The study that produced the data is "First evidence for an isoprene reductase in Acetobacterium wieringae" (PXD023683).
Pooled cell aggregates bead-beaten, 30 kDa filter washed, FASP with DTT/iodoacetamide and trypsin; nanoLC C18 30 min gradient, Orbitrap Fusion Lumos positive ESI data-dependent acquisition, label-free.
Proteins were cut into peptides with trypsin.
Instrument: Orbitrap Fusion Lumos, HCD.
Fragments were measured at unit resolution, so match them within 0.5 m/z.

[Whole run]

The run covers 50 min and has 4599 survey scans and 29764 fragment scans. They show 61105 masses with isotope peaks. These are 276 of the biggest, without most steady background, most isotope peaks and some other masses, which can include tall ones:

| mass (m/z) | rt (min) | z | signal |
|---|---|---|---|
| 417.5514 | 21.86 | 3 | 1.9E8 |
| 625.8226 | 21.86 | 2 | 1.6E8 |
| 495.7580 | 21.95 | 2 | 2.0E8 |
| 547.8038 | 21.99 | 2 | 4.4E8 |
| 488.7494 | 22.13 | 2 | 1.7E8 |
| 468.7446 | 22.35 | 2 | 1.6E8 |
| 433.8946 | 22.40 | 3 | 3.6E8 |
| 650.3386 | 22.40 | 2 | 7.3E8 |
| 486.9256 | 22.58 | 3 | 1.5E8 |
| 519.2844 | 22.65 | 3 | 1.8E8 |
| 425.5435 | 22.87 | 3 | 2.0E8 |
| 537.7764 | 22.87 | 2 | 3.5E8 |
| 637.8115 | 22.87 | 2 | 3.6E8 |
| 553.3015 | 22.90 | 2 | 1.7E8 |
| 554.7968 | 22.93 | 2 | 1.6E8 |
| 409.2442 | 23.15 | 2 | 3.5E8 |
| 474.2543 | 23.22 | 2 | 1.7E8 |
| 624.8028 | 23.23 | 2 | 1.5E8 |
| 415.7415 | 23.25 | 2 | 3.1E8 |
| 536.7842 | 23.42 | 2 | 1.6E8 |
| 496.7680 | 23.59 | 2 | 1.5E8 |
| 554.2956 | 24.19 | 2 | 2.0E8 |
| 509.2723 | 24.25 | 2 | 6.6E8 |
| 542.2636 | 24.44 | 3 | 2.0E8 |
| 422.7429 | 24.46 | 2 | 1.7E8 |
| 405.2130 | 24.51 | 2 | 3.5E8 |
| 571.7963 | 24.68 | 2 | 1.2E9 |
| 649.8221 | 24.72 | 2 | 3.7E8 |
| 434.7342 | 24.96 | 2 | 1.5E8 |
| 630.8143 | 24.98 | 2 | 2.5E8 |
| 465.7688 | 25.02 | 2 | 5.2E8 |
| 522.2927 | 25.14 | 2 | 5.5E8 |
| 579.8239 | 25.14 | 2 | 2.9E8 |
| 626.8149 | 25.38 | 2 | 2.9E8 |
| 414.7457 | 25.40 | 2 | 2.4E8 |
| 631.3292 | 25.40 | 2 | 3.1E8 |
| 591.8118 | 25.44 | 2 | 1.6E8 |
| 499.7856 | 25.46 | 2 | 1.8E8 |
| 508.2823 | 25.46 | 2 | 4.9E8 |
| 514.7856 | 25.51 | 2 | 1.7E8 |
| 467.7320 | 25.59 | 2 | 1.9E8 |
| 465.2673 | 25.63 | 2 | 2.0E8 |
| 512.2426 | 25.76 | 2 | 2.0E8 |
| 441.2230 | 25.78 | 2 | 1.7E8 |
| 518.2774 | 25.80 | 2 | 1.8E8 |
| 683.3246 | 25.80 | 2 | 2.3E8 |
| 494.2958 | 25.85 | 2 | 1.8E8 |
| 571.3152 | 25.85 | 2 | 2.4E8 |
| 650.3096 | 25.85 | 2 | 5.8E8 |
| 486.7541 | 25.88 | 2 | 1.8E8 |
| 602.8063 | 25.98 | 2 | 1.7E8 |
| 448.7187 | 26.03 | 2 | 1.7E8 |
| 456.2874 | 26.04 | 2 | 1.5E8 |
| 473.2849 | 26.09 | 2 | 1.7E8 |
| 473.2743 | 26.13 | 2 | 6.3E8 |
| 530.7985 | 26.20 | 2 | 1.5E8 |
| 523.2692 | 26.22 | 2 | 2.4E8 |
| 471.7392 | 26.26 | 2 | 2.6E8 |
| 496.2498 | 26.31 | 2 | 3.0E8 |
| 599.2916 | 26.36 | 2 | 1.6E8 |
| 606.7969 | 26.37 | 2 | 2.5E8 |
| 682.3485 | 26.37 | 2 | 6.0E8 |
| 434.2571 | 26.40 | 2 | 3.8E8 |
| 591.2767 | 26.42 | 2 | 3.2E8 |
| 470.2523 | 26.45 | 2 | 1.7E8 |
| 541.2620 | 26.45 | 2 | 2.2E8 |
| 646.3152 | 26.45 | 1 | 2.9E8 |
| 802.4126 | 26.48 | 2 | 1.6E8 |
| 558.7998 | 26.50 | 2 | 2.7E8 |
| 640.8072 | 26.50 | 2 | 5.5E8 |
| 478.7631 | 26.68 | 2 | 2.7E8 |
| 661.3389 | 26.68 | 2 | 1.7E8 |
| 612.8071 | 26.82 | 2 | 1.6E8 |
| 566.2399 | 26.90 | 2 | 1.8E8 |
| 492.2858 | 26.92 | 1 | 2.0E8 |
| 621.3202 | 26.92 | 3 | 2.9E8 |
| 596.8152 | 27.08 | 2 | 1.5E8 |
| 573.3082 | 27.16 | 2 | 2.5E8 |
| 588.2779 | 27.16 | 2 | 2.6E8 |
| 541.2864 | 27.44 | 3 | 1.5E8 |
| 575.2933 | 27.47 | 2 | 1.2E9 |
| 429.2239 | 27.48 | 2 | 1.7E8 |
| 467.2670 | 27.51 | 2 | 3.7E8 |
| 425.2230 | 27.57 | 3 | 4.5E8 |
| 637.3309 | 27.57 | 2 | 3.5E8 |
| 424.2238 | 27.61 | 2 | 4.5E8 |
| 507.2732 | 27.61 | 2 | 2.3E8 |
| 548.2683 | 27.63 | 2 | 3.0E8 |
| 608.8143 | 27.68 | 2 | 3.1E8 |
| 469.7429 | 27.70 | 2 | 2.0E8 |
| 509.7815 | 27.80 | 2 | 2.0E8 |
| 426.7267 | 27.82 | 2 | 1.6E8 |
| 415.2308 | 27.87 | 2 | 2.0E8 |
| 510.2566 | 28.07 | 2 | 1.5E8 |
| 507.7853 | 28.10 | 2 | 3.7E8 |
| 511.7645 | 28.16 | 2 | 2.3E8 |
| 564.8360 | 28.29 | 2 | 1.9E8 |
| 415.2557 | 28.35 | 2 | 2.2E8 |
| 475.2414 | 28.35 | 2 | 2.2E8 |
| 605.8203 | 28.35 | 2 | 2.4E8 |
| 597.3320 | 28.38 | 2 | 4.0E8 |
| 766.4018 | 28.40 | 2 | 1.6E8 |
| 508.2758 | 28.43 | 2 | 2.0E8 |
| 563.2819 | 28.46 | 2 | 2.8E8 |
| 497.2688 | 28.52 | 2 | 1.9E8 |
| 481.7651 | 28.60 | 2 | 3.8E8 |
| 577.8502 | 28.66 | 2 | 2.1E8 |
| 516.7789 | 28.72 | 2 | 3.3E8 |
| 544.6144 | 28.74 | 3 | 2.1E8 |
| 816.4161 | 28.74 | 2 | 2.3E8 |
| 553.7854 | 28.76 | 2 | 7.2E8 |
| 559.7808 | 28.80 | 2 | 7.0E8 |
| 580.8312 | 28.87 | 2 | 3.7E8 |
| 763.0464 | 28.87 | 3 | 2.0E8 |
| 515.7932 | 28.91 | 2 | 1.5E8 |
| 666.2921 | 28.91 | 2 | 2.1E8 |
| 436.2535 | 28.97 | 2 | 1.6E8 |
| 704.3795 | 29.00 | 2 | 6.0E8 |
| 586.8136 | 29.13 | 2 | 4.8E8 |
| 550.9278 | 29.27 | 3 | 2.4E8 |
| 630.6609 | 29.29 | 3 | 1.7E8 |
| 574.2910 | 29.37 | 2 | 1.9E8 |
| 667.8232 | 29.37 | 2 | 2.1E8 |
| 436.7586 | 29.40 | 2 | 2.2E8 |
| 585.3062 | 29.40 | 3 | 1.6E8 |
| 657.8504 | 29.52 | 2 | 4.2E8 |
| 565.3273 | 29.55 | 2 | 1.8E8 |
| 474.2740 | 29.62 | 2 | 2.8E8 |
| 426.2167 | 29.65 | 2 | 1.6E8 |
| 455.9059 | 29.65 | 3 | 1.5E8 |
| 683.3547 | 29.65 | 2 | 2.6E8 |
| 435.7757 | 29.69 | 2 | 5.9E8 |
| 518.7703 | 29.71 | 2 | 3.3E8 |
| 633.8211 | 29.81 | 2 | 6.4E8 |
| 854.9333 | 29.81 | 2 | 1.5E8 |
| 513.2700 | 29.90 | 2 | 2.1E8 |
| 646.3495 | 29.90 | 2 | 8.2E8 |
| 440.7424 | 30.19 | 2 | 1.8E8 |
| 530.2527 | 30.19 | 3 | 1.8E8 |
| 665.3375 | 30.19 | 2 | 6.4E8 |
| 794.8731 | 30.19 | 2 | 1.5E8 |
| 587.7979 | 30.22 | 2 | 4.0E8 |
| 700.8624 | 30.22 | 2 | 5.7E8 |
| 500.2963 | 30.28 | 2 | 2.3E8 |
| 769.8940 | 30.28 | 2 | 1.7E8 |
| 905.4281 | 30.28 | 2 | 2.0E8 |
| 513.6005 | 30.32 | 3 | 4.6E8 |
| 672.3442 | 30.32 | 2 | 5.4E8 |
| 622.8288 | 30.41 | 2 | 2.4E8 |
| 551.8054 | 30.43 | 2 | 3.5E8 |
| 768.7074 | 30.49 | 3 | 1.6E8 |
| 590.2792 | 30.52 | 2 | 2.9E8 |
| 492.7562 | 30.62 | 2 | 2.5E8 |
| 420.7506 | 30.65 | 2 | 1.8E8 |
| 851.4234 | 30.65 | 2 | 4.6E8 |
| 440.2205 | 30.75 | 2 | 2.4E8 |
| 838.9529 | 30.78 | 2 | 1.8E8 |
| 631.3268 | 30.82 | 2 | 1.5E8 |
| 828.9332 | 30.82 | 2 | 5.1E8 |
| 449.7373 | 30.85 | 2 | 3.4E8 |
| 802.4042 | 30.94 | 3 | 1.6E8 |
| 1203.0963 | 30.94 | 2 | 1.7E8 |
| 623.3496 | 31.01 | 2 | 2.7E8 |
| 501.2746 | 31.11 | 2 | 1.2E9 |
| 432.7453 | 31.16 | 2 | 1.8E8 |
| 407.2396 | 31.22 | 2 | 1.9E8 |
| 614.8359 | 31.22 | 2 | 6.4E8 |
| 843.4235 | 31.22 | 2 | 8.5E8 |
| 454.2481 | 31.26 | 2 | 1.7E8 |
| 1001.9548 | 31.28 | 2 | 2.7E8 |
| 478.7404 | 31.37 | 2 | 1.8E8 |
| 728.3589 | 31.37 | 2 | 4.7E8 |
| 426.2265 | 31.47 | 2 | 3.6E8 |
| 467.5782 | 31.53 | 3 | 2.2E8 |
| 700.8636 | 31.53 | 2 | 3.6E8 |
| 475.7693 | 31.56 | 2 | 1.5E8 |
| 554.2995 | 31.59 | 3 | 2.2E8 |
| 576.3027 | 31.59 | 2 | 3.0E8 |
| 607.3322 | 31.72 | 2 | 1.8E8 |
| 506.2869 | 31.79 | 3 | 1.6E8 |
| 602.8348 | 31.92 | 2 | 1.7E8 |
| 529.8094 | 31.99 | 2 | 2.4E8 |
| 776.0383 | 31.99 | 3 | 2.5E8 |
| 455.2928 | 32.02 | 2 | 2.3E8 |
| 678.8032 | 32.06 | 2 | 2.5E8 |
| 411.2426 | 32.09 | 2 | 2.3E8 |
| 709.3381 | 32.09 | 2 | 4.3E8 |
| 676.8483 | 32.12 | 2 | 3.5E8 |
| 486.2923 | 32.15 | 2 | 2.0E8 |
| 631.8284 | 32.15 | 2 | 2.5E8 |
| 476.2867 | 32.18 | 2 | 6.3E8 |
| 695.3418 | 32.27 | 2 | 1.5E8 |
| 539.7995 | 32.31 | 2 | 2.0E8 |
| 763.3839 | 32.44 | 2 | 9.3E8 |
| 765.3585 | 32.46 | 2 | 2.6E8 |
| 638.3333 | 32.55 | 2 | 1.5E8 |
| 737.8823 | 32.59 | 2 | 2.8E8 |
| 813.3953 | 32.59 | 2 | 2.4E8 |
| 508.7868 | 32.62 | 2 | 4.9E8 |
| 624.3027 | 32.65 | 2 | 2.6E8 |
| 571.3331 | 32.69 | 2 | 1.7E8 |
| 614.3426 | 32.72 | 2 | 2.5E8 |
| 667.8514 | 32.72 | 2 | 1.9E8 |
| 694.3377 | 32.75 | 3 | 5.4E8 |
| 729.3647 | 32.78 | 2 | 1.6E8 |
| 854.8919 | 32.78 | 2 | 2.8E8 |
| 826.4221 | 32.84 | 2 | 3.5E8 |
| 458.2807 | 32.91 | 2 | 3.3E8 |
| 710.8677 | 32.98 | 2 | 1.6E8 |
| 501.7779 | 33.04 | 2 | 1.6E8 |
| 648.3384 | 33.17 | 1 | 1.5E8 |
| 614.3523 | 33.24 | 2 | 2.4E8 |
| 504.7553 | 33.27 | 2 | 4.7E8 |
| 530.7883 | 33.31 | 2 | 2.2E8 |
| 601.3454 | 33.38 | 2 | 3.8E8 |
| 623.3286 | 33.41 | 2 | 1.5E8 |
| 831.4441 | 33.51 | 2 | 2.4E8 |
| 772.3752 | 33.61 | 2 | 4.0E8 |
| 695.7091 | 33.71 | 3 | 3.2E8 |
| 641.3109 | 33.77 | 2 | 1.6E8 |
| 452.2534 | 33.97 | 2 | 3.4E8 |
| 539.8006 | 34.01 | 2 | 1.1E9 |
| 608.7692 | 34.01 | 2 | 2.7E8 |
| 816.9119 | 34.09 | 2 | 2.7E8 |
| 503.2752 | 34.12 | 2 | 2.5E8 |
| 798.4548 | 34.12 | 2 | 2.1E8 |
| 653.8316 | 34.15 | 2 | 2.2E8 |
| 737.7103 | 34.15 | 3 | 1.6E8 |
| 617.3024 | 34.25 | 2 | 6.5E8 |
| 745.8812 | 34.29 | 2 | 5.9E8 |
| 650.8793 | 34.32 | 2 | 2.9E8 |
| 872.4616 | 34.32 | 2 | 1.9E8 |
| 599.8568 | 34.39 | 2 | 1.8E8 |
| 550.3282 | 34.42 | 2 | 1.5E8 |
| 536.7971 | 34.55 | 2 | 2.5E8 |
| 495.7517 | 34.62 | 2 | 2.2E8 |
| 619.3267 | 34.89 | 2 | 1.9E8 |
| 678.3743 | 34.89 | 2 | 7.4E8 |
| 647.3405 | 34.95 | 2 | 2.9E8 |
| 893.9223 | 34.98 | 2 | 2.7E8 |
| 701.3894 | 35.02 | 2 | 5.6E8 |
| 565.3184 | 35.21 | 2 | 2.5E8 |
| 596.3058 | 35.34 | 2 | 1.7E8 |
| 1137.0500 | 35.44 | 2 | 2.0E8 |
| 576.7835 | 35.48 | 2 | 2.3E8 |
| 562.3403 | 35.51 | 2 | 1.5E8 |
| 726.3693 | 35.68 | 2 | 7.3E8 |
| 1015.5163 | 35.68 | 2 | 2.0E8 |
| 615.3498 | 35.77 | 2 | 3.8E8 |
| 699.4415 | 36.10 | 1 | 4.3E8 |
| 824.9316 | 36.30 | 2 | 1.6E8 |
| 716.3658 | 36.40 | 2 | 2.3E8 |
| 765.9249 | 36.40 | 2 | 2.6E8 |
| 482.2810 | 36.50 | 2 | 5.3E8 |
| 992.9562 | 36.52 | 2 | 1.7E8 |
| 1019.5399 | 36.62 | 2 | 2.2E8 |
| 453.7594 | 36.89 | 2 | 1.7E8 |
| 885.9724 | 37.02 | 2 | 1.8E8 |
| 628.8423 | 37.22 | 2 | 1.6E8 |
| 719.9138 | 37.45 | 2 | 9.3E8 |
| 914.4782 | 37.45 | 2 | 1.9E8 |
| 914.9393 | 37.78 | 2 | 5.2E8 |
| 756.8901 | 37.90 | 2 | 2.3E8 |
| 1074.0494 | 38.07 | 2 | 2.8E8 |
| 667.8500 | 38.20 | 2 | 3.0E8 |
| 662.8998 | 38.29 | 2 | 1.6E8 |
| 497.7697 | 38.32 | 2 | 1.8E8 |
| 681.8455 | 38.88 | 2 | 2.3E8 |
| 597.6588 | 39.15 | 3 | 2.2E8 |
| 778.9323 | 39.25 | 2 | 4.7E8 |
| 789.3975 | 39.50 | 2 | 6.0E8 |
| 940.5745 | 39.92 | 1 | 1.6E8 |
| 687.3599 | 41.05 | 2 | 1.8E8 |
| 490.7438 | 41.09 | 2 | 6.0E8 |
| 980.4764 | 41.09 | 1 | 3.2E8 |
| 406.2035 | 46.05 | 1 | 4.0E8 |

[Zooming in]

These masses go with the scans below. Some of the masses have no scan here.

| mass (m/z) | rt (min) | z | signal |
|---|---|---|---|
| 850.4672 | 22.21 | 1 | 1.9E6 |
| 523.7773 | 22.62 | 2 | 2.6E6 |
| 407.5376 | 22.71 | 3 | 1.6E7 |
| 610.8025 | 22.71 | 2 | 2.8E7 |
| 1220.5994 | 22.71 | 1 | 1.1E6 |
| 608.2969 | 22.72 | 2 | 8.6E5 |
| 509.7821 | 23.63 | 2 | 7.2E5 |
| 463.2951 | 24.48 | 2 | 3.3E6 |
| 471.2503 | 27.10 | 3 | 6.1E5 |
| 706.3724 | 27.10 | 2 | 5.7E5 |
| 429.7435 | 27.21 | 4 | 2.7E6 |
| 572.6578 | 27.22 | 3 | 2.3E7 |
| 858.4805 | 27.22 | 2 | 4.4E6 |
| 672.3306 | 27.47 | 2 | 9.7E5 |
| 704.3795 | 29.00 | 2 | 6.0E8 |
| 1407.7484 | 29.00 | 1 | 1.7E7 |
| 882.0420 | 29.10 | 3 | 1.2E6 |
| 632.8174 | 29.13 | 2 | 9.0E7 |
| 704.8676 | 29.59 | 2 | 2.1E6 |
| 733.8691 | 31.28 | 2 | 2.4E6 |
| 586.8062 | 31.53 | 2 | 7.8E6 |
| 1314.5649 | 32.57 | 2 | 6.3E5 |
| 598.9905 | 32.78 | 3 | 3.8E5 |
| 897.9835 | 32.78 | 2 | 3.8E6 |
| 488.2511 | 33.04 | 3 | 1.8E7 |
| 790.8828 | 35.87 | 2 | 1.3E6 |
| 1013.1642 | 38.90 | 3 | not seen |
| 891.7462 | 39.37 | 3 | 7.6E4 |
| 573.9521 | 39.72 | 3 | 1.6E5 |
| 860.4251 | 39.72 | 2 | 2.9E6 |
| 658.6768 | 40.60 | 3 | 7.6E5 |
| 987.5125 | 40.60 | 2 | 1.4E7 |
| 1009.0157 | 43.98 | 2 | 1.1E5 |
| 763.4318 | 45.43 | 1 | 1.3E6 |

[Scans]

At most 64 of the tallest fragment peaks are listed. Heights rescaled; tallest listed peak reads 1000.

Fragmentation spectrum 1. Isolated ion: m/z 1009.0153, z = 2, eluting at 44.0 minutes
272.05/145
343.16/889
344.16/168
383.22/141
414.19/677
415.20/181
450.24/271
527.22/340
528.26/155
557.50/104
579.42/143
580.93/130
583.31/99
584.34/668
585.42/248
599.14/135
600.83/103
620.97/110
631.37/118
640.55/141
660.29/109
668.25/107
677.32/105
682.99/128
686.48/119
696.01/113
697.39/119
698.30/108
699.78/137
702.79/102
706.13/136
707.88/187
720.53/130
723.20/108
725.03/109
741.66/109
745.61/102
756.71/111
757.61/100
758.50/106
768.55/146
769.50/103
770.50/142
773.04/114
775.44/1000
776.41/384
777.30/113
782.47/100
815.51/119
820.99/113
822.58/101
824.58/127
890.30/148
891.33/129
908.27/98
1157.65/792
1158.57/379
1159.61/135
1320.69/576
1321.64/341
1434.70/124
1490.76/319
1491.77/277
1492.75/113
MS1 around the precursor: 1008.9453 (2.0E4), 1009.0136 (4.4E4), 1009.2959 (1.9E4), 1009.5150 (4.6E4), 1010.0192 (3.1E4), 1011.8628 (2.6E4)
Fragment assignments: {"b2": 272.05, "b3": 343.16, "b4": 414.19, "b4 13C": 415.20, "y4": 450.24, "b5": 527.22, "b5 13C": 528.26, "y11(2+)": 579.42, "b6": 584.34, "b6 13C": 585.42, "y6-H2O": 660.29, "b7": 697.39, "y7": 775.44, "y7 13C": 776.41, "y8": 890.30, "y11": 1157.65, "y11 13C": 1158.57, "y12": 1320.69, "y12 13C": 1321.64, "b14-H2O": 1434.70, "y14": 1490.76, "y14 13C": 1491.77}
Plausible peptides:
  (carb)-DIAALGIYPAVDPLDSTSR, probability 90%

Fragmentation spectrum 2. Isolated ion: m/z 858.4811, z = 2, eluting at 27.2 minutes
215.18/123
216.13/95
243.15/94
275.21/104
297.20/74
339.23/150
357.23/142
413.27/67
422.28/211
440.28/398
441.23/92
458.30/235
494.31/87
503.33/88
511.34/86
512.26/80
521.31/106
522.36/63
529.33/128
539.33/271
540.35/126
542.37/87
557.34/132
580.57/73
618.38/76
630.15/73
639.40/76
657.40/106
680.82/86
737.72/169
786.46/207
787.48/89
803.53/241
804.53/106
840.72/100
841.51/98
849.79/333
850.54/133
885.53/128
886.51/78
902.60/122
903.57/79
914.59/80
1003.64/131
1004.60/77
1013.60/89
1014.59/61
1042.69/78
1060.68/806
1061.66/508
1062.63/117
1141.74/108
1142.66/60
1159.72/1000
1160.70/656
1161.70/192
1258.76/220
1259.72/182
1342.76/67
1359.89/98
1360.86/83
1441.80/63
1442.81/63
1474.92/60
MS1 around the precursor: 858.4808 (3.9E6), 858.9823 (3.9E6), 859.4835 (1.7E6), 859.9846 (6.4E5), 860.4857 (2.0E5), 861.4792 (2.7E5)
Fragment assignments: {"a2": 215.18, "b2": 243.15, "y2": 275.21, "b3-H2O": 339.23, "b3": 357.23, "b4-H2O": 440.28, "b4": 458.30, "y4": 503.33, "a5": 529.33, "b5-H2O": 539.33, "b5": 557.34, "y11(2+)": 580.57, "y5": 618.38, "y12(2+)": 630.15, "b6-NH3": 639.40, "y14(2+)": 737.72, "y7-NH3 or a8": 786.46, "y7": 803.53, "y7 13C": 804.53, "precursor-H2O(2+)": 849.79, "y8-NH3 or a9": 885.53, "y8": 902.60, "y8 13C": 903.57, "y9": 1003.64, "y9 13C": 1004.60, "y10-H2O": 1042.69, "y10": 1060.68, "y10 13C": 1061.66, "y11-H2O": 1141.74, "y11": 1159.72, "y11 13C": 1160.70, "y12": 1258.76, "y12 13C": 1259.72, "b13": 1342.76, "y13": 1359.89, "y13 13C": 1360.86, "b14": 1441.80, "b14 13C": 1442.81}
Plausible peptides:
  ELNTVVGTVGKDEVKK, probability 99%

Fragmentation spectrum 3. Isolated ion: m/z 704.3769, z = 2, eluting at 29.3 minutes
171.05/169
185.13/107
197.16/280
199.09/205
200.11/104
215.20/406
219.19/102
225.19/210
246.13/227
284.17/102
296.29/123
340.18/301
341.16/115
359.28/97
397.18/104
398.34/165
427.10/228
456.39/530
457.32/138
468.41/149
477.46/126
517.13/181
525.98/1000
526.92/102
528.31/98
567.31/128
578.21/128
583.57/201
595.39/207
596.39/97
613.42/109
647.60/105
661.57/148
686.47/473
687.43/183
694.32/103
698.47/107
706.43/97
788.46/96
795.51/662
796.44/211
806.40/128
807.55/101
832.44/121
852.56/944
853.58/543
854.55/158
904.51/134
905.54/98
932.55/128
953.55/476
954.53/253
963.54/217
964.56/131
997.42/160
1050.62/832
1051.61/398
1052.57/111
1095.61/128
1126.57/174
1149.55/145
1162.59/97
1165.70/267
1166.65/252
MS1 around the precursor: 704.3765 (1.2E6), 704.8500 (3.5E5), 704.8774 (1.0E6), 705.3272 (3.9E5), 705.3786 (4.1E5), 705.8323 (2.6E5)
Fragment assignments: {"a2": 215.20, "b2-H2O": 225.19, "y2": 246.13, "b3-H2O": 340.18, "y3": 359.28, "y7(2+)": 398.34, "y4": 456.39, "y4 13C": 457.32, "y9(2+)": 477.46, "y10(2+)": 525.98, "a5": 528.31, "y11(2+)": 583.57, "b6-H2O": 595.39, "b6-H2O 13C": 596.39, "b6": 613.42, "y6": 698.47, "y7": 795.51, "y7 13C": 796.44, "b8-H2O": 806.40, "y8": 852.56, "y8 13C": 853.58, "y9": 953.55, "y9 13C": 954.53, "y10": 1050.62, "y10 13C": 1051.61, "b11": 1162.59, "y11": 1165.70}
Plausible peptides:
  ELDPTGPNQPIVK, probability 99%

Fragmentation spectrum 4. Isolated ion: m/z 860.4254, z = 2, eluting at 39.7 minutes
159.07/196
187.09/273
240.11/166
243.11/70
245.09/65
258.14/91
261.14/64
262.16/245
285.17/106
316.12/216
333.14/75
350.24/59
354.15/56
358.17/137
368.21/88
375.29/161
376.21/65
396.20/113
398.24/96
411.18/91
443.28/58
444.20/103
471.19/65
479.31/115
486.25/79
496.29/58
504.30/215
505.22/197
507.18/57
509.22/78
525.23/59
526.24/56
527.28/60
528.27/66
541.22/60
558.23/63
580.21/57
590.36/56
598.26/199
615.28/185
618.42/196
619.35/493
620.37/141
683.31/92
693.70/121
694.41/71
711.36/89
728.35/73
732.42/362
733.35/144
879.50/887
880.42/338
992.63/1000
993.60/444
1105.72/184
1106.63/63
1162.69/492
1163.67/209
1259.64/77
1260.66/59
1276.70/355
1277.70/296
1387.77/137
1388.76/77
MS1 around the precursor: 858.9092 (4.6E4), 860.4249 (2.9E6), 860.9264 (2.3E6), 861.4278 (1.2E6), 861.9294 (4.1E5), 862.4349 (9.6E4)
Fragment assignments: {"a2": 159.07, "b2": 187.09, "y2-NH3": 245.09, "y2": 262.16, "b3": 316.12, "y3-NH3": 358.17, "y3": 375.29, "b4": 444.20, "y4-H2O": 486.25, "y4": 504.30, "b5-NH3": 541.22, "b5": 558.23, "b6-NH3": 598.26, "b6": 615.28, "y5": 619.35, "y5 13C": 620.37, "b7-NH3": 711.36, "b7": 728.35, "y6": 732.42, "y6 13C": 733.35, "y7": 879.50, "y7 13C": 880.42, "y8": 992.63, "y8 13C": 993.60, "y9": 1105.72, "y9 13C": 1106.63, "y10": 1162.69, "y10 13C": 1163.67, "y11-NH3": 1259.64, "y11-NH3 13C": 1260.66, "y11": 1276.70, "y11 13C": 1277.70, "y12-NH3": 1387.77, "y12-NH3 13C": 1388.76}
Plausible peptides:
  DAEQNGIIFIDEIDK, probability 99%

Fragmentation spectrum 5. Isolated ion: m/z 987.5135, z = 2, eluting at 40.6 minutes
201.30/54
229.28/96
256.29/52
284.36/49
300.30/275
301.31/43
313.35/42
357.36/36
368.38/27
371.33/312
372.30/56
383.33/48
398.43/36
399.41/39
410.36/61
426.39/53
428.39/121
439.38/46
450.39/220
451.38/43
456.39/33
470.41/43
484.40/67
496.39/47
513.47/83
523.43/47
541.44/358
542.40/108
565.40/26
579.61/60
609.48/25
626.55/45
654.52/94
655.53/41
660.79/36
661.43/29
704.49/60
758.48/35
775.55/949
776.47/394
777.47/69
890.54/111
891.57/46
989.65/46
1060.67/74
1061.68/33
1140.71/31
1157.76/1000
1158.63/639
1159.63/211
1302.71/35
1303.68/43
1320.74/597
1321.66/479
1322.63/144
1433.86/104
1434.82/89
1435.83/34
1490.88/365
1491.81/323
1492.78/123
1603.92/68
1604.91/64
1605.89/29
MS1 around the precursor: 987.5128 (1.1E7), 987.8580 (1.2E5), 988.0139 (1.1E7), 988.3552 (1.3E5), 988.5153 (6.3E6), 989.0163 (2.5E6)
Compared with scan 1, this peptide measures about 43.00 Da lighter. Shared peaks include scan 1's y4, y7, y8, y11, y11(2+), y12 and y14. Moved by the same mass: that scan's b2 to 229.28, b3 to 300.30, b4 to 371.33, b5 to 484.40, b6 to 541.44.
Fragment assignments: {"a2": 201.30, "b2": 229.28, "b3": 300.30, "b4": 371.33, "b4 13C": 372.30, "y4": 450.39, "y4 13C": 451.38, "a5": 456.39, "b5": 484.40, "a6": 513.47, "b6-H2O": 523.43, "b6": 541.44, "b6 13C": 542.40, "y5": 565.40, "y11(2+)": 579.61, "a7": 626.55, "b7": 654.52, "b7 13C": 655.53, "y6-NH3": 661.43, "y7-NH3": 758.48, "y7": 775.55, "y7 13C": 776.47, "y8": 890.54, "y8 13C": 891.57, "y9": 989.65, "y10": 1060.67, "y10 13C": 1061.68, "y11-NH3": 1140.71, "y11": 1157.76, "y11 13C": 1158.63, "y12-H2O": 1302.71, "y12-NH3": 1303.68, "y12": 1320.74, "y12 13C": 1321.66, "y13": 1433.86, "y13 13C": 1434.82, "y14": 1490.88, "y14 13C": 1491.81, "y15": 1603.92, "y15 13C": 1604.91}
Plausible peptides:
  DIAALGIYPAVDPLDSTSR, probability 99%

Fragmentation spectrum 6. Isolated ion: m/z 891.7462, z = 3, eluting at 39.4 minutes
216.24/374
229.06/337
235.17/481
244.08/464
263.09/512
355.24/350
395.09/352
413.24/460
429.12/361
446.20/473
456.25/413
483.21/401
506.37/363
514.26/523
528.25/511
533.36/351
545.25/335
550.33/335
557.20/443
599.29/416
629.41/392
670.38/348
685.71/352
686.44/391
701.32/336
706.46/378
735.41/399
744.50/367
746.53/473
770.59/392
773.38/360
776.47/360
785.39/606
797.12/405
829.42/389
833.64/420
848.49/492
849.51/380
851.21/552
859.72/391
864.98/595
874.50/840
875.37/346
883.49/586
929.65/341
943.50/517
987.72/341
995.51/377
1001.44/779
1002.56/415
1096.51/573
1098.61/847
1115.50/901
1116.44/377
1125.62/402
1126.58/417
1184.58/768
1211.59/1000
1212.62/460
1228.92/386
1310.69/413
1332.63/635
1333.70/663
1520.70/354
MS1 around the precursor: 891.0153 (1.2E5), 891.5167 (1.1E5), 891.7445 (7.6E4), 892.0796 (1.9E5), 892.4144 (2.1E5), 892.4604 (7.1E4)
Fragment assignments: {"y3": 395.09, "b5": 557.20, "y5": 599.29, "y6": 670.38, "y7": 785.39, "b9": 943.50, "y9": 1001.44, "y10": 1115.50, "y10 13C": 1116.44, "b12": 1332.63, "b12 13C": 1333.70}
Plausible peptides:
  GEKELEAADMEEILNSEDAGFFTK, probability 99%

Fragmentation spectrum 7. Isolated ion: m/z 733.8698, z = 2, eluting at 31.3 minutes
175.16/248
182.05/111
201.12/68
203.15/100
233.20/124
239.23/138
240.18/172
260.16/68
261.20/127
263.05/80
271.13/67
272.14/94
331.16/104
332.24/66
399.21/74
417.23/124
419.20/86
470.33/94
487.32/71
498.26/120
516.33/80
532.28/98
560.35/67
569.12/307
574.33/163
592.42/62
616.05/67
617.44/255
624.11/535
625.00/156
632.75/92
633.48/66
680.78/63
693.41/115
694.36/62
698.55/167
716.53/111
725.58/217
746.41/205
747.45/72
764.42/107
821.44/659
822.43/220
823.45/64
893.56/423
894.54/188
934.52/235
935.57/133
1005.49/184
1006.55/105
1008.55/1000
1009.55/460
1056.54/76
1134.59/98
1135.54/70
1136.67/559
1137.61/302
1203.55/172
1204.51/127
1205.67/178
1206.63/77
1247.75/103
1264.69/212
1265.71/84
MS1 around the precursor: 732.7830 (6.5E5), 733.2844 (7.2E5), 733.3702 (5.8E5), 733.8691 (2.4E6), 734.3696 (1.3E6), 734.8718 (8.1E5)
Fragment assignments: {"y1 or a2": 175.16, "b2": 203.15, "b3": 331.16, "y3-H2O": 399.21, "y3": 417.23, "y4-H2O": 498.26, "y4": 516.33, "y9(2+)": 569.12, "b5": 574.33, "y5": 617.44, "y10-H2O(2+)": 624.11, "a6": 693.41, "y11(2+)": 698.55, "y6": 746.41, "y6 13C": 747.45, "y7": 893.56, "y7 13C": 894.54, "b8-NH3": 934.52, "b8-NH3 13C": 935.57, "y8": 1008.55, "y8 13C": 1009.55, "y9": 1136.67, "y9 13C": 1137.61, "y10": 1264.69, "y10 13C": 1265.71}
Plausible peptides:
  AMQKDFETVLER, probability 99%

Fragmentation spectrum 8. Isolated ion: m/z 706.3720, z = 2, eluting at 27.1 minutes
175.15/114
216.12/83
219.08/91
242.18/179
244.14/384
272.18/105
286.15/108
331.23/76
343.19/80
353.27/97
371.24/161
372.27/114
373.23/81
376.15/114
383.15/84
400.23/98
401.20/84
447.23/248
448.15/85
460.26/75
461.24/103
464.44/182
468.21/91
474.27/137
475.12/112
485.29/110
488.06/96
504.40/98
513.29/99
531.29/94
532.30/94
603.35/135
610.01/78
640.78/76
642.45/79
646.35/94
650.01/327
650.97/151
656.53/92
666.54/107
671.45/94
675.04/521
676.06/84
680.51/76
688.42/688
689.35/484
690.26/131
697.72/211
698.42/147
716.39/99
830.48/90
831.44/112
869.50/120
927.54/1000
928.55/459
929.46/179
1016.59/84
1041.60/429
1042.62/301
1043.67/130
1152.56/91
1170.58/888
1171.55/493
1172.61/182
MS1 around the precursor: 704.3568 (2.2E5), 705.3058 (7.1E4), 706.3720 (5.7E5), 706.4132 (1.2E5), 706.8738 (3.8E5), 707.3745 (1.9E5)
Fragment assignments: {"y1": 175.15, "b2": 242.18, "y2": 272.18, "y3": 343.19, "b3-H2O": 353.27, "b3": 371.24, "y8(2+)": 464.44, "b4-NH3": 468.21, "y4": 474.27, "b4": 485.29, "y5": 603.35, "y11-H2O(2+)": 640.78, "y11(2+)": 650.01, "y6": 716.39, "y7": 830.48, "y8": 927.54, "y8 13C": 928.55, "y9": 1041.60, "y9 13C": 1042.62, "y10-H2O": 1152.56, "y10": 1170.58, "y10 13C": 1171.55}
Plausible peptides:
  LKENPNLEMAPR, probability 99%

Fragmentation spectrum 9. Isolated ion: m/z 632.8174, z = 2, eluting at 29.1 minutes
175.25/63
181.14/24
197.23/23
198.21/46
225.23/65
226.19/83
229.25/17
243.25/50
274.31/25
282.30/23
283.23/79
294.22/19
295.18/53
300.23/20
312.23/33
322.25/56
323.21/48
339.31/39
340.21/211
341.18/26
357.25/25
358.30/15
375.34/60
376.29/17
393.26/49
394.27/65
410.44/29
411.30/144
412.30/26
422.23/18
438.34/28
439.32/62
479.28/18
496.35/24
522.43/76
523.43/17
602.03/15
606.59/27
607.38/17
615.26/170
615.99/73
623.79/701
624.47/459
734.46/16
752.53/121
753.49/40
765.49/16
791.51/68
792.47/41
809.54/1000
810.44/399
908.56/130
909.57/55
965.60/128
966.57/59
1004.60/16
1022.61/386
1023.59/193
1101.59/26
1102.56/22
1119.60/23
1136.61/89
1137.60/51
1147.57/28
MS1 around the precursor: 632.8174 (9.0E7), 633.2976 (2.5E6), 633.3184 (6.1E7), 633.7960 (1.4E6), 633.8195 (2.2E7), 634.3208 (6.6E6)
Fragment assignments: {"y1": 175.25, "b2-H2O": 225.23, "b2-NH3": 226.19, "b2": 243.25, "y2": 274.31, "b3-H2O": 282.30, "b3-NH3": 283.23, "b3": 300.23, "b4-H2O": 339.31, "b4-NH3": 340.21, "b4": 357.25, "y3": 375.34, "y3 13C": 376.29, "b5-H2O": 438.34, "b5-NH3": 439.32, "b6-NH3": 496.35, "y4": 522.43, "y4 13C": 523.43, "precursor-H2O(2+)": 623.79, "y6-H2O": 734.46, "y6": 752.53, "y6 13C": 753.49, "y7-H2O": 791.51, "y7": 809.54, "y7 13C": 810.44, "y8": 908.56, "y8 13C": 909.57, "y9": 965.60, "y9 13C": 966.57, "y10-H2O": 1004.60, "y10": 1022.61, "y10 13C": 1023.59, "y11-NH3": 1119.60, "y11": 1136.61, "y11 13C": 1137.60}
Plausible peptides:
  QNGGVGETFTVR, probability 99%

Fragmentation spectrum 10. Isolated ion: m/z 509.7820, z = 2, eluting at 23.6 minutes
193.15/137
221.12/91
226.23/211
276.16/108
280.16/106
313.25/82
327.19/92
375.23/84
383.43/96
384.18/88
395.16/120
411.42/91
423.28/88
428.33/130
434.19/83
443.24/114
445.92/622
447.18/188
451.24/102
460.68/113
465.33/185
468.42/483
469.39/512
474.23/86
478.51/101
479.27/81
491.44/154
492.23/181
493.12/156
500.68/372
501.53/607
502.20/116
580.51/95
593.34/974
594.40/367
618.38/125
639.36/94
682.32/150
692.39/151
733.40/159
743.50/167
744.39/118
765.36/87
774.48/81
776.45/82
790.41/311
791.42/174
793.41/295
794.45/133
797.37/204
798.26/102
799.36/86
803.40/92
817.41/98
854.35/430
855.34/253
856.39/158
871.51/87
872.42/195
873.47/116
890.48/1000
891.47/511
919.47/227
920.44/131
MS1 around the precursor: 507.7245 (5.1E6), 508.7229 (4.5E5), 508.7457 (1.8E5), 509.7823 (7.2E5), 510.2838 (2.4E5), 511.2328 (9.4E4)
Fragment assignments: {"b2": 226.23, "y2": 276.16, "b3": 327.19, "y8(2+)": 445.92, "precursor-H2O(2+)": 500.68, "y5": 593.34, "y5 13C": 594.40, "y6": 692.39, "b7": 743.50, "y7-NH3": 776.45, "y7": 793.41, "y7 13C": 794.45, "b8": 872.42, "y8": 890.48, "y8 13C": 891.47}
Plausible peptides:
  KPTVPGYEK, probability 99%

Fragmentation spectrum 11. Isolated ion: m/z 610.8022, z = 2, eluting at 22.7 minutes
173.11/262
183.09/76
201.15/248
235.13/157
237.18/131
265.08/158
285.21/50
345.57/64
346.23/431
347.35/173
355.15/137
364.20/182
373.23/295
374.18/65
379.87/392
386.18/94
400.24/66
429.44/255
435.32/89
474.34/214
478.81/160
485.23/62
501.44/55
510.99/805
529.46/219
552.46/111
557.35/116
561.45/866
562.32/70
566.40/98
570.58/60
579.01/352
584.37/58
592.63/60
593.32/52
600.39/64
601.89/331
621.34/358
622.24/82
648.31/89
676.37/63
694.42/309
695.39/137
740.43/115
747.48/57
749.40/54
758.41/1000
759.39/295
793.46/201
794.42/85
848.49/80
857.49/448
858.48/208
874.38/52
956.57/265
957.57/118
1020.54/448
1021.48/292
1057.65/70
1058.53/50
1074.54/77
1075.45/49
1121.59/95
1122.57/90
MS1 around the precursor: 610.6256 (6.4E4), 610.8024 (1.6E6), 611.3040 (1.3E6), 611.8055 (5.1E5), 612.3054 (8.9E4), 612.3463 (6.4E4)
Fragment assignments: {"a2": 173.11, "b2-H2O": 183.09, "b2": 201.15, "b3-H2O": 346.23, "y3-H2O": 355.15, "b3": 364.20, "y3": 373.23, "y3 13C": 374.18, "y6(2+)": 379.87, "y7(2+)": 429.44, "a4": 435.32, "y4": 474.34, "y8(2+)": 510.99, "y9-H2O(2+)": 552.46, "y9(2+)": 561.45, "b5": 600.39, "precursor-H2O(2+)": 601.89, "y5": 621.34, "y5 13C": 622.24, "y6-H2O": 740.43, "b6": 747.48, "y6": 758.41, "y6 13C": 759.39, "b7": 848.49, "y7": 857.49, "y7 13C": 858.48, "y8": 1020.54, "y8 13C": 1021.48, "b9": 1074.54, "b9 13C": 1075.45, "y9": 1121.59}
Plausible peptides:
  VTYVHM(ox)TPEK, probability 99%

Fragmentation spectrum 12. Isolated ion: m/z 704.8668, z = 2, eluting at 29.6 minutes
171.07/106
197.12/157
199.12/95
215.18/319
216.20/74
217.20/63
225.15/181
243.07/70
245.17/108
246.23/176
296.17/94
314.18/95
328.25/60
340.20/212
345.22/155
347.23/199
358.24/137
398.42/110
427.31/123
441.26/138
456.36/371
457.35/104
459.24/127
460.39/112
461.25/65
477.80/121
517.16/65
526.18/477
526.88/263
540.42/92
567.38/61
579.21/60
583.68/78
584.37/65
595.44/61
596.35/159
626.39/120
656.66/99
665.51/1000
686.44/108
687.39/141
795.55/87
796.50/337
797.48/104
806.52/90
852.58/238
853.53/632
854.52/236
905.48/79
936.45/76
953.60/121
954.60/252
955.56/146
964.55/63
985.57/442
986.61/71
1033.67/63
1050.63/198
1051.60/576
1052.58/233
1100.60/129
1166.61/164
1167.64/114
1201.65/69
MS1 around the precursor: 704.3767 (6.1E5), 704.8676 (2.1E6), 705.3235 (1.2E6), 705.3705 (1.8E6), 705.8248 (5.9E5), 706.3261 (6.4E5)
Compared with scan 3, this peptide measures about 0.98 Da heavier. Shared peaks include that scan's y2, y4, y9(2+) and y10(2+).
Fragment assignments: {"a2": 215.18, "b2-H2O": 225.15, "b2": 243.07, "y2": 246.23, "b3-H2O": 340.20, "b3": 358.24, "y8(2+) or a4": 427.31, "y4": 456.36, "y4 13C": 457.35, "y9(2+)": 477.80, "y10(2+)": 526.18, "y5-NH3": 567.38, "y5": 584.37, "b6-H2O": 595.44, "y7": 796.50, "y7 13C": 797.48, "y8": 853.53, "y8 13C": 854.52, "b9-NH3": 936.45, "b9": 953.60, "y9": 954.60, "y9 13C": 955.56, "y10-H2O": 1033.67, "b10": 1050.63, "y10": 1051.60, "y10 13C": 1052.58, "y11": 1166.61, "y11 13C": 1167.64}
Plausible peptides:
  ELDPTGPN(deam)QPIVK, probability 90%

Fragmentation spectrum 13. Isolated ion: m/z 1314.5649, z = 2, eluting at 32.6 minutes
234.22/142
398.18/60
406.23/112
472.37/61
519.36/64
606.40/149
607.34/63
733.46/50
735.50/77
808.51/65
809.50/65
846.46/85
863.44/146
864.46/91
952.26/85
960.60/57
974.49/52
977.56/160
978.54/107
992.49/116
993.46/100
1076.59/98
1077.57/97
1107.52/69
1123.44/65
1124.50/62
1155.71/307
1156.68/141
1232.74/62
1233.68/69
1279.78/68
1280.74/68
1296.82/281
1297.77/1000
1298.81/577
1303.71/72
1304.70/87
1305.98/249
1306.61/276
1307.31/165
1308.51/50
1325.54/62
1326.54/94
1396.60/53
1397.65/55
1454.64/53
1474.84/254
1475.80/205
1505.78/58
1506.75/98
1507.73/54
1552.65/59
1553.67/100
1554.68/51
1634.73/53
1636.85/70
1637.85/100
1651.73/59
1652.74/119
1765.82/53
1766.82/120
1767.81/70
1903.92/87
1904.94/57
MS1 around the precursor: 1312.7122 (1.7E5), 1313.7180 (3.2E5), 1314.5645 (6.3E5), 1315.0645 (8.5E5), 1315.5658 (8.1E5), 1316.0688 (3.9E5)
Fragment assignments: {"y2": 234.22, "b4-H2O": 398.18, "y4": 406.23, "y5": 519.36, "y6": 606.40, "y6 13C": 607.34, "y7": 735.50, "y8-NH3 or b7-NH3": 846.46, "b7 or y8": 863.44, "y18(2+)": 952.26, "y9-NH3": 960.60, "b8-H2O": 974.49, "y9": 977.56, "y9 13C": 978.54, "b8": 992.49, "y10": 1076.59, "b9": 1123.44, "y21-H2O(2+)": 1155.71, "y12": 1232.74, "y13": 1303.71, "b11": 1325.54, "b12": 1396.60, "b12 13C": 1397.65, "y15": 1505.78, "b14": 1552.65, "b15-NH3": 1634.73, "y16": 1636.85, "b15": 1651.73}
Plausible peptides:
  EGNDFYHEMSDAGVVNQESLGDSK, probability 99%

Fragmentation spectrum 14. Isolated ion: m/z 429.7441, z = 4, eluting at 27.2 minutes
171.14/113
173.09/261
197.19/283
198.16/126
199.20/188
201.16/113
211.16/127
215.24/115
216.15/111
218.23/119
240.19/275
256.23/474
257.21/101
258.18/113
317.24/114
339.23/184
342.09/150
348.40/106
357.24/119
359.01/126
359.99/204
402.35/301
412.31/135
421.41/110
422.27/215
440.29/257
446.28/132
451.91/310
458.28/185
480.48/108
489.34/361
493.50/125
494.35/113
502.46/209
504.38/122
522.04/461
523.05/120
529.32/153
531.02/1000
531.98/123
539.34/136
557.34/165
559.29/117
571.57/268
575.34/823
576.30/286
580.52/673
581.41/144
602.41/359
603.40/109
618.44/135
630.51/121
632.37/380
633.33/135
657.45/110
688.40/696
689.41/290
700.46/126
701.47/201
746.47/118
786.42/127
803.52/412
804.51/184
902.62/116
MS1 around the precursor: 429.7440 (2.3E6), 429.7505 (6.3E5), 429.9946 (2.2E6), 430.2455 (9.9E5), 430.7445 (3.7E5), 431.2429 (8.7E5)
Same neutral mass as scan 2, in a different charge state and at about the same time. Shared peaks include scan 2's b4, b5, y5, y7, y8 and y11(2+).
Fragment assignments: {"y2-NH3": 258.18, "b3-H2O": 339.23, "b3 or y3-NH3": 357.24, "y7(2+)": 402.35, "b4-H2O": 440.29, "y8(2+)": 451.91, "b4": 458.28, "y9(2+)": 502.46, "y10(2+)": 531.02, "b5-H2O": 539.34, "b5": 557.34, "y11(2+)": 580.52, "y5": 618.44, "y6": 746.47, "y7": 803.52, "y7 13C": 804.51, "y8": 902.62}
Plausible peptides:
  ELNTVVGTVGKDEVKK, probability 99%

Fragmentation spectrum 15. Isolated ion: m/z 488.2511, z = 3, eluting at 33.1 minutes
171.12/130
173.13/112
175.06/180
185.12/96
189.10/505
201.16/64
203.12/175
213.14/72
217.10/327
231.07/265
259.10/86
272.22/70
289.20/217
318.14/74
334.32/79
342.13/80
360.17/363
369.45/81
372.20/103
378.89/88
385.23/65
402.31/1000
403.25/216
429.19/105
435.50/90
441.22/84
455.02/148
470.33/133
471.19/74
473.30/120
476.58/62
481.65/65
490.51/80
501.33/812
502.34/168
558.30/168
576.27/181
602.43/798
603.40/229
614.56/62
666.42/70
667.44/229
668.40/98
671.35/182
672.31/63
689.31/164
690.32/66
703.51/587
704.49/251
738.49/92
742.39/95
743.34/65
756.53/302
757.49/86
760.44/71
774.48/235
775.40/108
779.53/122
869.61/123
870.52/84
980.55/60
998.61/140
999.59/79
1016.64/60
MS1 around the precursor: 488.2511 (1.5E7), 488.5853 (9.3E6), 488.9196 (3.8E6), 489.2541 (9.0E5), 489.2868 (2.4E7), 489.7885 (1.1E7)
Fragment assignments: none
Plausible peptides: no peptide assigned

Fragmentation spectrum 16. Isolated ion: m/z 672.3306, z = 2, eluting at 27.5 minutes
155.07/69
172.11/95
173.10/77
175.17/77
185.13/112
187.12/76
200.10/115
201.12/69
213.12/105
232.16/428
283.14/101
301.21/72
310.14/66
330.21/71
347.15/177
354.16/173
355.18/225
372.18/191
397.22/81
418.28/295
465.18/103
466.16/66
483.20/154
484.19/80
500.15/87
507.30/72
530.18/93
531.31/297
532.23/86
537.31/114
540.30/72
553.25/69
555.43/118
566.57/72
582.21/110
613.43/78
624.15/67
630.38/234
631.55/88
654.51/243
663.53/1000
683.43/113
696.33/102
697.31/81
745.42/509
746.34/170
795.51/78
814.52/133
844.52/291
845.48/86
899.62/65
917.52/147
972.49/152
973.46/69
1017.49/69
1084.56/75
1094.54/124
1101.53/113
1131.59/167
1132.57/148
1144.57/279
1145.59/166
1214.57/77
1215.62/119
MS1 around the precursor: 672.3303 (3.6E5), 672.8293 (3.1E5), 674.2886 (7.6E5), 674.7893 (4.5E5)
Fragment assignments: {"a2": 172.11, "y1": 175.17, "b2": 200.10, "y2": 232.16, "y3-NH3": 330.21, "y3": 347.15, "b4-H2O": 354.16, "b4-NH3": 355.18, "b4": 372.18, "y4": 418.28, "b5-NH3": 483.20, "b5": 500.15, "y5": 531.31, "y5 13C": 532.23, "b6-NH3": 582.21, "y6-NH3": 613.43, "y6": 630.38, "y6 13C": 631.55, "precursor-H2O(2+)": 663.53, "b7-H2O": 696.33, "y7": 745.42, "y7 13C": 746.34, "b8-H2O": 795.51, "y8": 844.52, "y8 13C": 845.48, "y9": 972.49, "y9 13C": 973.46, "a11": 1084.56, "b11-H2O": 1094.54, "y11": 1144.57, "y11 13C": 1145.59, "y12": 1215.62}
Plausible peptides:
  QAGDQVDVIAN(deam)GR, probability 99%

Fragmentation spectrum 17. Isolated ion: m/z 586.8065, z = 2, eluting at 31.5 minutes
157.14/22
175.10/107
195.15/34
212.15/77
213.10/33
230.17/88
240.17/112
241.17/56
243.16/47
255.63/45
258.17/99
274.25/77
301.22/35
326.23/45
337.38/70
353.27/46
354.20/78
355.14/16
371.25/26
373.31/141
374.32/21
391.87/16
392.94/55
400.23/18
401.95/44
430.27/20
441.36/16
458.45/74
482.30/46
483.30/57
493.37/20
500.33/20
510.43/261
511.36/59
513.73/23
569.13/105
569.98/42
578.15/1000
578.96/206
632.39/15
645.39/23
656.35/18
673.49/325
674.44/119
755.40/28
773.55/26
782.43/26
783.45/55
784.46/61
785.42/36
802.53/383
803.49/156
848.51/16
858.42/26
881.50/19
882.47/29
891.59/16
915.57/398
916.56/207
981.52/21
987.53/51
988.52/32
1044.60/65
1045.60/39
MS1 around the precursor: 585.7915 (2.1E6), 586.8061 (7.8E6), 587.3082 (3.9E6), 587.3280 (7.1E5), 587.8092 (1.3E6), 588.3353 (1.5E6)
Fragment assignments: {"y1-H2O": 157.14, "y1": 175.10, "a2": 230.17, "b2-H2O": 240.17, "b2": 258.17, "y2": 274.25, "y5(2+)": 337.38, "b3-H2O": 353.27, "b3-NH3": 354.20, "b3-NH3 13C": 355.14, "b3": 371.25, "y3": 373.31, "y3 13C": 374.32, "y6(2+)": 401.95, "y7(2+)": 458.45, "b4-H2O": 482.30, "b4-NH3": 483.30, "y4-NH3": 493.37, "b4": 500.33, "y4": 510.43, "y4 13C": 511.36, "precursor-H2O(2+)": 578.15, "b5-H2O": 645.39, "y5": 673.49, "y5 13C": 674.44, "b6-H2O": 782.43, "b6-NH3": 783.45, "y6-H2O": 784.46, "y6": 802.53, "y6 13C": 803.49, "b7-H2O": 881.50, "b7-NH3": 882.47, "y7": 915.57, "y7 13C": 916.56, "b8-NH3": 981.52, "y8": 1044.60, "y8 13C": 1045.60}
Plausible peptides:
  QEIEYHVVR, probability 99%

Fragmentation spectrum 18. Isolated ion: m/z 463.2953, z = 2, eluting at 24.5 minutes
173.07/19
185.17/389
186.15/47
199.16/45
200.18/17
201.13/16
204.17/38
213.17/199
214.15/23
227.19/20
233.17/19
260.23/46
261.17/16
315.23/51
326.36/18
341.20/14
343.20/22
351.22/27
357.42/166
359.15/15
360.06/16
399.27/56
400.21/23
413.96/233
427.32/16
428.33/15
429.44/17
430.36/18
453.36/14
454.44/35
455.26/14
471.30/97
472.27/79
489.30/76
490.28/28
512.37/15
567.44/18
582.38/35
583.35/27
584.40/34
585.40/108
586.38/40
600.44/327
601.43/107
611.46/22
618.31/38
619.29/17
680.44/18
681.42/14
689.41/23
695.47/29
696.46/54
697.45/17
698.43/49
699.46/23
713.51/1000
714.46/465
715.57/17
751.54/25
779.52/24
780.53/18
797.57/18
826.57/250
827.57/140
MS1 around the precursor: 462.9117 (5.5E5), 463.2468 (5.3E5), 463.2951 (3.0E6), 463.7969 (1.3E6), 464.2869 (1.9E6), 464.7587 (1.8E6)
Fragment assignments: {"a2": 185.17, "b2": 213.17, "y3": 315.23, "y6(2+)": 357.42, "y7(2+)": 413.96, "y4": 471.30, "y5-H2O": 582.38, "y5": 600.44, "y5 13C": 601.43, "b5": 611.46, "y6-H2O": 695.47, "y6-NH3": 696.46, "y6-NH3 13C": 697.45, "y6": 713.51, "y6 13C": 714.46, "a7": 751.54, "b7": 779.52, "y7": 826.57, "y7 13C": 827.57}
Plausible peptides:
  VLIERPAK, probability 90%
  VLLSVAPAR, probability 5%

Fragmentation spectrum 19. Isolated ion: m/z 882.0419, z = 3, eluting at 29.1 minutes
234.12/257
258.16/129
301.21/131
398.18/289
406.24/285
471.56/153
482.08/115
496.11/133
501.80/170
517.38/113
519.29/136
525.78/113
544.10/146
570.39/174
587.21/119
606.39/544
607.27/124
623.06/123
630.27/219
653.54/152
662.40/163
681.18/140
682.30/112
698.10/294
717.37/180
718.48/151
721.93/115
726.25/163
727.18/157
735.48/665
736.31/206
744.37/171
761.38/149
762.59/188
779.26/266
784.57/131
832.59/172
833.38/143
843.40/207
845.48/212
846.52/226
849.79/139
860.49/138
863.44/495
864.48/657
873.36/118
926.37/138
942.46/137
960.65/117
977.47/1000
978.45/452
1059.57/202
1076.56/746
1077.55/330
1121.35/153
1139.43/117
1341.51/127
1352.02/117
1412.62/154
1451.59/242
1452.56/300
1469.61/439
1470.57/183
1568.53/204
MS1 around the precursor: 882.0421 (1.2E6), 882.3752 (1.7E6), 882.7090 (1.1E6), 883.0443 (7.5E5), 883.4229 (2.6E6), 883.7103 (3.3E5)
Compared with scan 13, the neutral mass is about 15.99 Da heavier. The peaks in common include scan 13's y2, y4, y5, y6, y9 and y10. Shifted by that mass: that scan's b9 to 1139.43, b11 to 1341.51, b12 to 1412.62, b14 to 1568.53.
Fragment assignments: {"y2": 234.12, "b3": 301.21, "b4-H2O": 398.18, "y4": 406.24, "y5": 519.29, "b9(2+)": 570.39, "y6": 606.39, "y6 13C": 607.27, "y7-H2O": 717.37, "b6 or b13-H2O(2+)": 726.25, "y7 or b13(2+)": 735.48, "y8-H2O": 845.48, "y8": 863.44, "y9": 977.47, "y9 13C": 978.45, "y10-NH3": 1059.57, "y10": 1076.56, "y10 13C": 1077.55, "b9-H2O": 1121.35, "b9": 1139.43, "b11": 1341.51, "b12": 1412.62, "b13-H2O": 1451.59, "b13-NH3": 1452.56, "b13": 1469.61, "b13 13C": 1470.57, "b14": 1568.53}
Plausible peptides:
  EGNDFYHEM(ox)SDAGVVNQESLGDSK, probability 99%

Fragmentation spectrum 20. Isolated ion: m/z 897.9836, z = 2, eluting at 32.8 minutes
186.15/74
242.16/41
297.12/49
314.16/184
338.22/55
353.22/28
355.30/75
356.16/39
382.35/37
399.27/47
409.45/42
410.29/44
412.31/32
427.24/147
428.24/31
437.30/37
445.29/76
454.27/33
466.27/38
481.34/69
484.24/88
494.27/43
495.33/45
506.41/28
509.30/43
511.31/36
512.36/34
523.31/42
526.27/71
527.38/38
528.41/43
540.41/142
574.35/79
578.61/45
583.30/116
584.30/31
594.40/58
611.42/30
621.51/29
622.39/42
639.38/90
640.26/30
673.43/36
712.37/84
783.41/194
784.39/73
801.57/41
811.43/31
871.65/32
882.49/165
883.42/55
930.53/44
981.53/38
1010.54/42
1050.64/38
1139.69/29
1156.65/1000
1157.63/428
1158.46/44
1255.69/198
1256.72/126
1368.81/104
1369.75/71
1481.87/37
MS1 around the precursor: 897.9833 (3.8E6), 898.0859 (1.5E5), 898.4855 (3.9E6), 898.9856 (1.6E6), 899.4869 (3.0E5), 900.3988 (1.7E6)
Fragment assignments: {"b2": 186.15, "b3-NH3": 297.12, "b3": 314.16, "a4": 399.27, "b4-NH3": 410.29, "b4": 427.24, "y4": 445.29, "b5-NH3": 523.31, "b5": 540.41, "y5": 574.35, "a6": 611.42, "b6-H2O": 621.51, "b6-NH3": 622.39, "b6": 639.38, "b6 13C": 640.26, "y6": 673.43, "y7-H2O": 783.41, "y7": 801.57, "y8": 930.53, "y10-NH3": 1139.69, "y10": 1156.65, "y10 13C": 1157.63, "y11": 1255.69, "y11 13C": 1256.72, "y12": 1368.81, "y12 13C": 1369.75, "y13": 1481.87}
Plausible peptides:
  GQQLLVPEEQVEAVQK, probability 99%

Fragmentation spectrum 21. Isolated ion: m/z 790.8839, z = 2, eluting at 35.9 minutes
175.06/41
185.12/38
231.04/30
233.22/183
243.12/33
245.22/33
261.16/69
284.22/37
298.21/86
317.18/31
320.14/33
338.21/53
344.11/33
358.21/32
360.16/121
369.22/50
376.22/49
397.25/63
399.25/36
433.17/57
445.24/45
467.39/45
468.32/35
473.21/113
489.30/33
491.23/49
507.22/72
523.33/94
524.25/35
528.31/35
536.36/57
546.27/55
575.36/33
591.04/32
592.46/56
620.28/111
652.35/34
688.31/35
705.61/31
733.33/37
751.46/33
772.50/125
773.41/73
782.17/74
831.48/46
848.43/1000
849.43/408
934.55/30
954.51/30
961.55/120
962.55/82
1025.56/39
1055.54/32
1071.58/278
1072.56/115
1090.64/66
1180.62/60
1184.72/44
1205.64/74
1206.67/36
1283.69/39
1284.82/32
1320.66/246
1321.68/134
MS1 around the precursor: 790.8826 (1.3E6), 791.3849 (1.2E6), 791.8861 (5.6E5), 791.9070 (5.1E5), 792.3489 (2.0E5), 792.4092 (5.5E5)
Fragment assignments: {"y1": 175.06, "a2": 233.22, "b2-H2O": 243.12, "b2": 261.16, "b3-H2O": 358.21, "b3": 376.22, "b4-H2O": 473.21, "b4": 491.23, "y4": 523.33, "y4 13C": 524.25, "b5": 620.28, "y5": 652.35, "y6": 751.46, "y7-NH3": 831.48, "y7": 848.43, "y7 13C": 849.43, "y8": 961.55, "y8 13C": 962.55, "y9": 1090.64, "y10": 1205.64, "y10 13C": 1206.67, "y11": 1320.66, "y11 13C": 1321.68}
Plausible peptides:
  FIDDEIPVESFNR, probability 99%

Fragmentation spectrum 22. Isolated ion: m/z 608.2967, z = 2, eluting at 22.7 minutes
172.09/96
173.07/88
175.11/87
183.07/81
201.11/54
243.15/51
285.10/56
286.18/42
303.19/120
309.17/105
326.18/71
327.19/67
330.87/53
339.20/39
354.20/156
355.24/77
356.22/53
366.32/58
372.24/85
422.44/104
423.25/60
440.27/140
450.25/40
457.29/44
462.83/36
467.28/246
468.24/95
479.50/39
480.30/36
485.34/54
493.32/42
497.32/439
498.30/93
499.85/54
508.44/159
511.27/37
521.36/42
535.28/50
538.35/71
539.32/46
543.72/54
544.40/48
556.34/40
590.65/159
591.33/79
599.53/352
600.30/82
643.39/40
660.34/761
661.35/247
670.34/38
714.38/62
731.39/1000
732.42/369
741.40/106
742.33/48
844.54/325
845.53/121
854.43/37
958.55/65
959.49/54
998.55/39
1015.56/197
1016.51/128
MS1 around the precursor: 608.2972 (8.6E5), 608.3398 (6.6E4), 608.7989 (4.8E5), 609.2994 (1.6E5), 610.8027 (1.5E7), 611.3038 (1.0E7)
Fragment assignments: {"y1": 175.11, "b2-H2O": 183.07, "b2": 201.11, "y2-H2O": 285.10, "y2": 303.19, "y5(2+)": 330.87, "b4-H2O": 354.20, "y6(2+)": 366.32, "b4": 372.24, "y3": 440.27, "b5-H2O": 467.28, "b5": 485.34, "y4": 497.32, "y4 13C": 498.30, "y9(2+)": 508.44, "b6-H2O": 538.35, "b6": 556.34, "precursor-H2O(2+)": 599.53, "y5-NH3": 643.39, "y5": 660.34, "y5 13C": 661.35, "y6-NH3": 714.38, "y6": 731.39, "y6 13C": 732.42, "y7": 844.54, "y7 13C": 845.53, "y8": 958.55, "y9-NH3": 998.55, "y9": 1015.56, "y9 13C": 1016.51}
Plausible peptides:
  EAGNLAYGHQR, probability 99%

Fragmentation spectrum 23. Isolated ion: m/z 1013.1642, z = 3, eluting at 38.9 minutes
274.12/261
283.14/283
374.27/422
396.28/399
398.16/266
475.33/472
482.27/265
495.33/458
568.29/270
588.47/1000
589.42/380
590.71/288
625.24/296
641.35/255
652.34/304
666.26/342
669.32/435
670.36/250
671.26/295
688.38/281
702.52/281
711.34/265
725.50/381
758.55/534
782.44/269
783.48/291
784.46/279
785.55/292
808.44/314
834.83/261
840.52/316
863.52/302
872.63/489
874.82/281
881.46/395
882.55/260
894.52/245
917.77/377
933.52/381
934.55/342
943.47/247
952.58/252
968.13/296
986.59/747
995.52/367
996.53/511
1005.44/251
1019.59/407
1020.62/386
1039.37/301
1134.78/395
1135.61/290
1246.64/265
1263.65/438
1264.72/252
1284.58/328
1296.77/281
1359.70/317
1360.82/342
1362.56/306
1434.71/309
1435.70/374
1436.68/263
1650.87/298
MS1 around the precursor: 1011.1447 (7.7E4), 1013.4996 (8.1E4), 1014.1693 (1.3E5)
Fragment assignments: {"y3": 374.27, "y4": 475.33, "y10(2+)": 568.29, "y5": 588.47, "y5 13C": 589.42, "a7": 641.35, "b7-NH3": 652.34, "b7": 669.32, "b7 13C": 670.36, "y7": 758.55, "b8": 782.44, "b9-H2O": 863.52, "b9": 881.46, "b9 13C": 882.55, "b10": 952.58, "y9": 1020.62, "y10": 1135.61, "y11-NH3": 1246.64, "y11": 1263.65, "y11 13C": 1264.72, "y13": 1435.70, "y13 13C": 1436.68, "y15": 1650.87}
Plausible peptides:
  LTGDPNAIVATGNYNTGDQDFN(deam)GILTNIK, probability 65%
  LTGDPNAIVATGNYNTGDQ(deam)DFNGILTNIK, probability 15%
  LTGDPNAIVATGNYN(deam)TGDQDFNGILTNIK, probability 5%
  something unlisted, probability 15%

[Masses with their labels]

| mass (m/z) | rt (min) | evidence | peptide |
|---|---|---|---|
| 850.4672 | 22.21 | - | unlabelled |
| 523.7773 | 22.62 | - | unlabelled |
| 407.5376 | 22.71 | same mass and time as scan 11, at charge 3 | VTYVHM(ox)TPEK |
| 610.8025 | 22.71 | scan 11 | VTYVHM(ox)TPEK |
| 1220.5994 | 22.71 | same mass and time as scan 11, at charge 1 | VTYVHM(ox)TPEK |
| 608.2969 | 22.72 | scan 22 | EAGNLAYGHQR |
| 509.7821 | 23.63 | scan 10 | KPTVPGYEK |
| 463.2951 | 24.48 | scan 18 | VLIERPAK |
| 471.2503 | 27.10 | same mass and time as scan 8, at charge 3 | LKENPNLEMAPR |
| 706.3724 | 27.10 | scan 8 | LKENPNLEMAPR |
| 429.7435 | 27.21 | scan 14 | ELNTVVGTVGKDEVKK |
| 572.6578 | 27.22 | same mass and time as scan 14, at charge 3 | ELNTVVGTVGKDEVKK |
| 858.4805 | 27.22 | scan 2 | ELNTVVGTVGKDEVKK |
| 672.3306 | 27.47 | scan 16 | QAGDQVDVIAN(deam)GR |
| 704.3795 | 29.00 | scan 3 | ELDPTGPNQPIVK |
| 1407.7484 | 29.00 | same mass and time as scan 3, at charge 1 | ELDPTGPNQPIVK |
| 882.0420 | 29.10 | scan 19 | EGNDFYHEM(ox)SDAGVVNQESLGDSK |
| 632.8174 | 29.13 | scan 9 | QNGGVGETFTVR |
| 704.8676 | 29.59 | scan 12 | ELDPTGPN(deam)QPIVK |
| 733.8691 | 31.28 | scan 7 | AMQKDFETVLER |
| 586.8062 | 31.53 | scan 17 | QEIEYHVVR |
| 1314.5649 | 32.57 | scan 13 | EGNDFYHEMSDAGVVNQESLGDSK |
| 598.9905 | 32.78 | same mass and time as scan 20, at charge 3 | GQQLLVPEEQVEAVQK |
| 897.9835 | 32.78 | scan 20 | GQQLLVPEEQVEAVQK |
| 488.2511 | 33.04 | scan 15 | unlabelled |
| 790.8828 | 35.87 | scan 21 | FIDDEIPVESFNR |
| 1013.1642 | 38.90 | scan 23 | LTGDPNAIVATGNYNTGDQDFN(deam)GILTNIK (site uncertain) |
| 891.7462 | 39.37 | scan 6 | GEKELEAADMEEILNSEDAGFFTK |
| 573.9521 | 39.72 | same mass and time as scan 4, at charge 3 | DAEQNGIIFIDEIDK |
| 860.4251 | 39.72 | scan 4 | DAEQNGIIFIDEIDK |
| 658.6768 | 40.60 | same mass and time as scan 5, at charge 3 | DIAALGIYPAVDPLDSTSR |
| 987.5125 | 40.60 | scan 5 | DIAALGIYPAVDPLDSTSR |
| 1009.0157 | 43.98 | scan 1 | (carb)-DIAALGIYPAVDPLDSTSR |
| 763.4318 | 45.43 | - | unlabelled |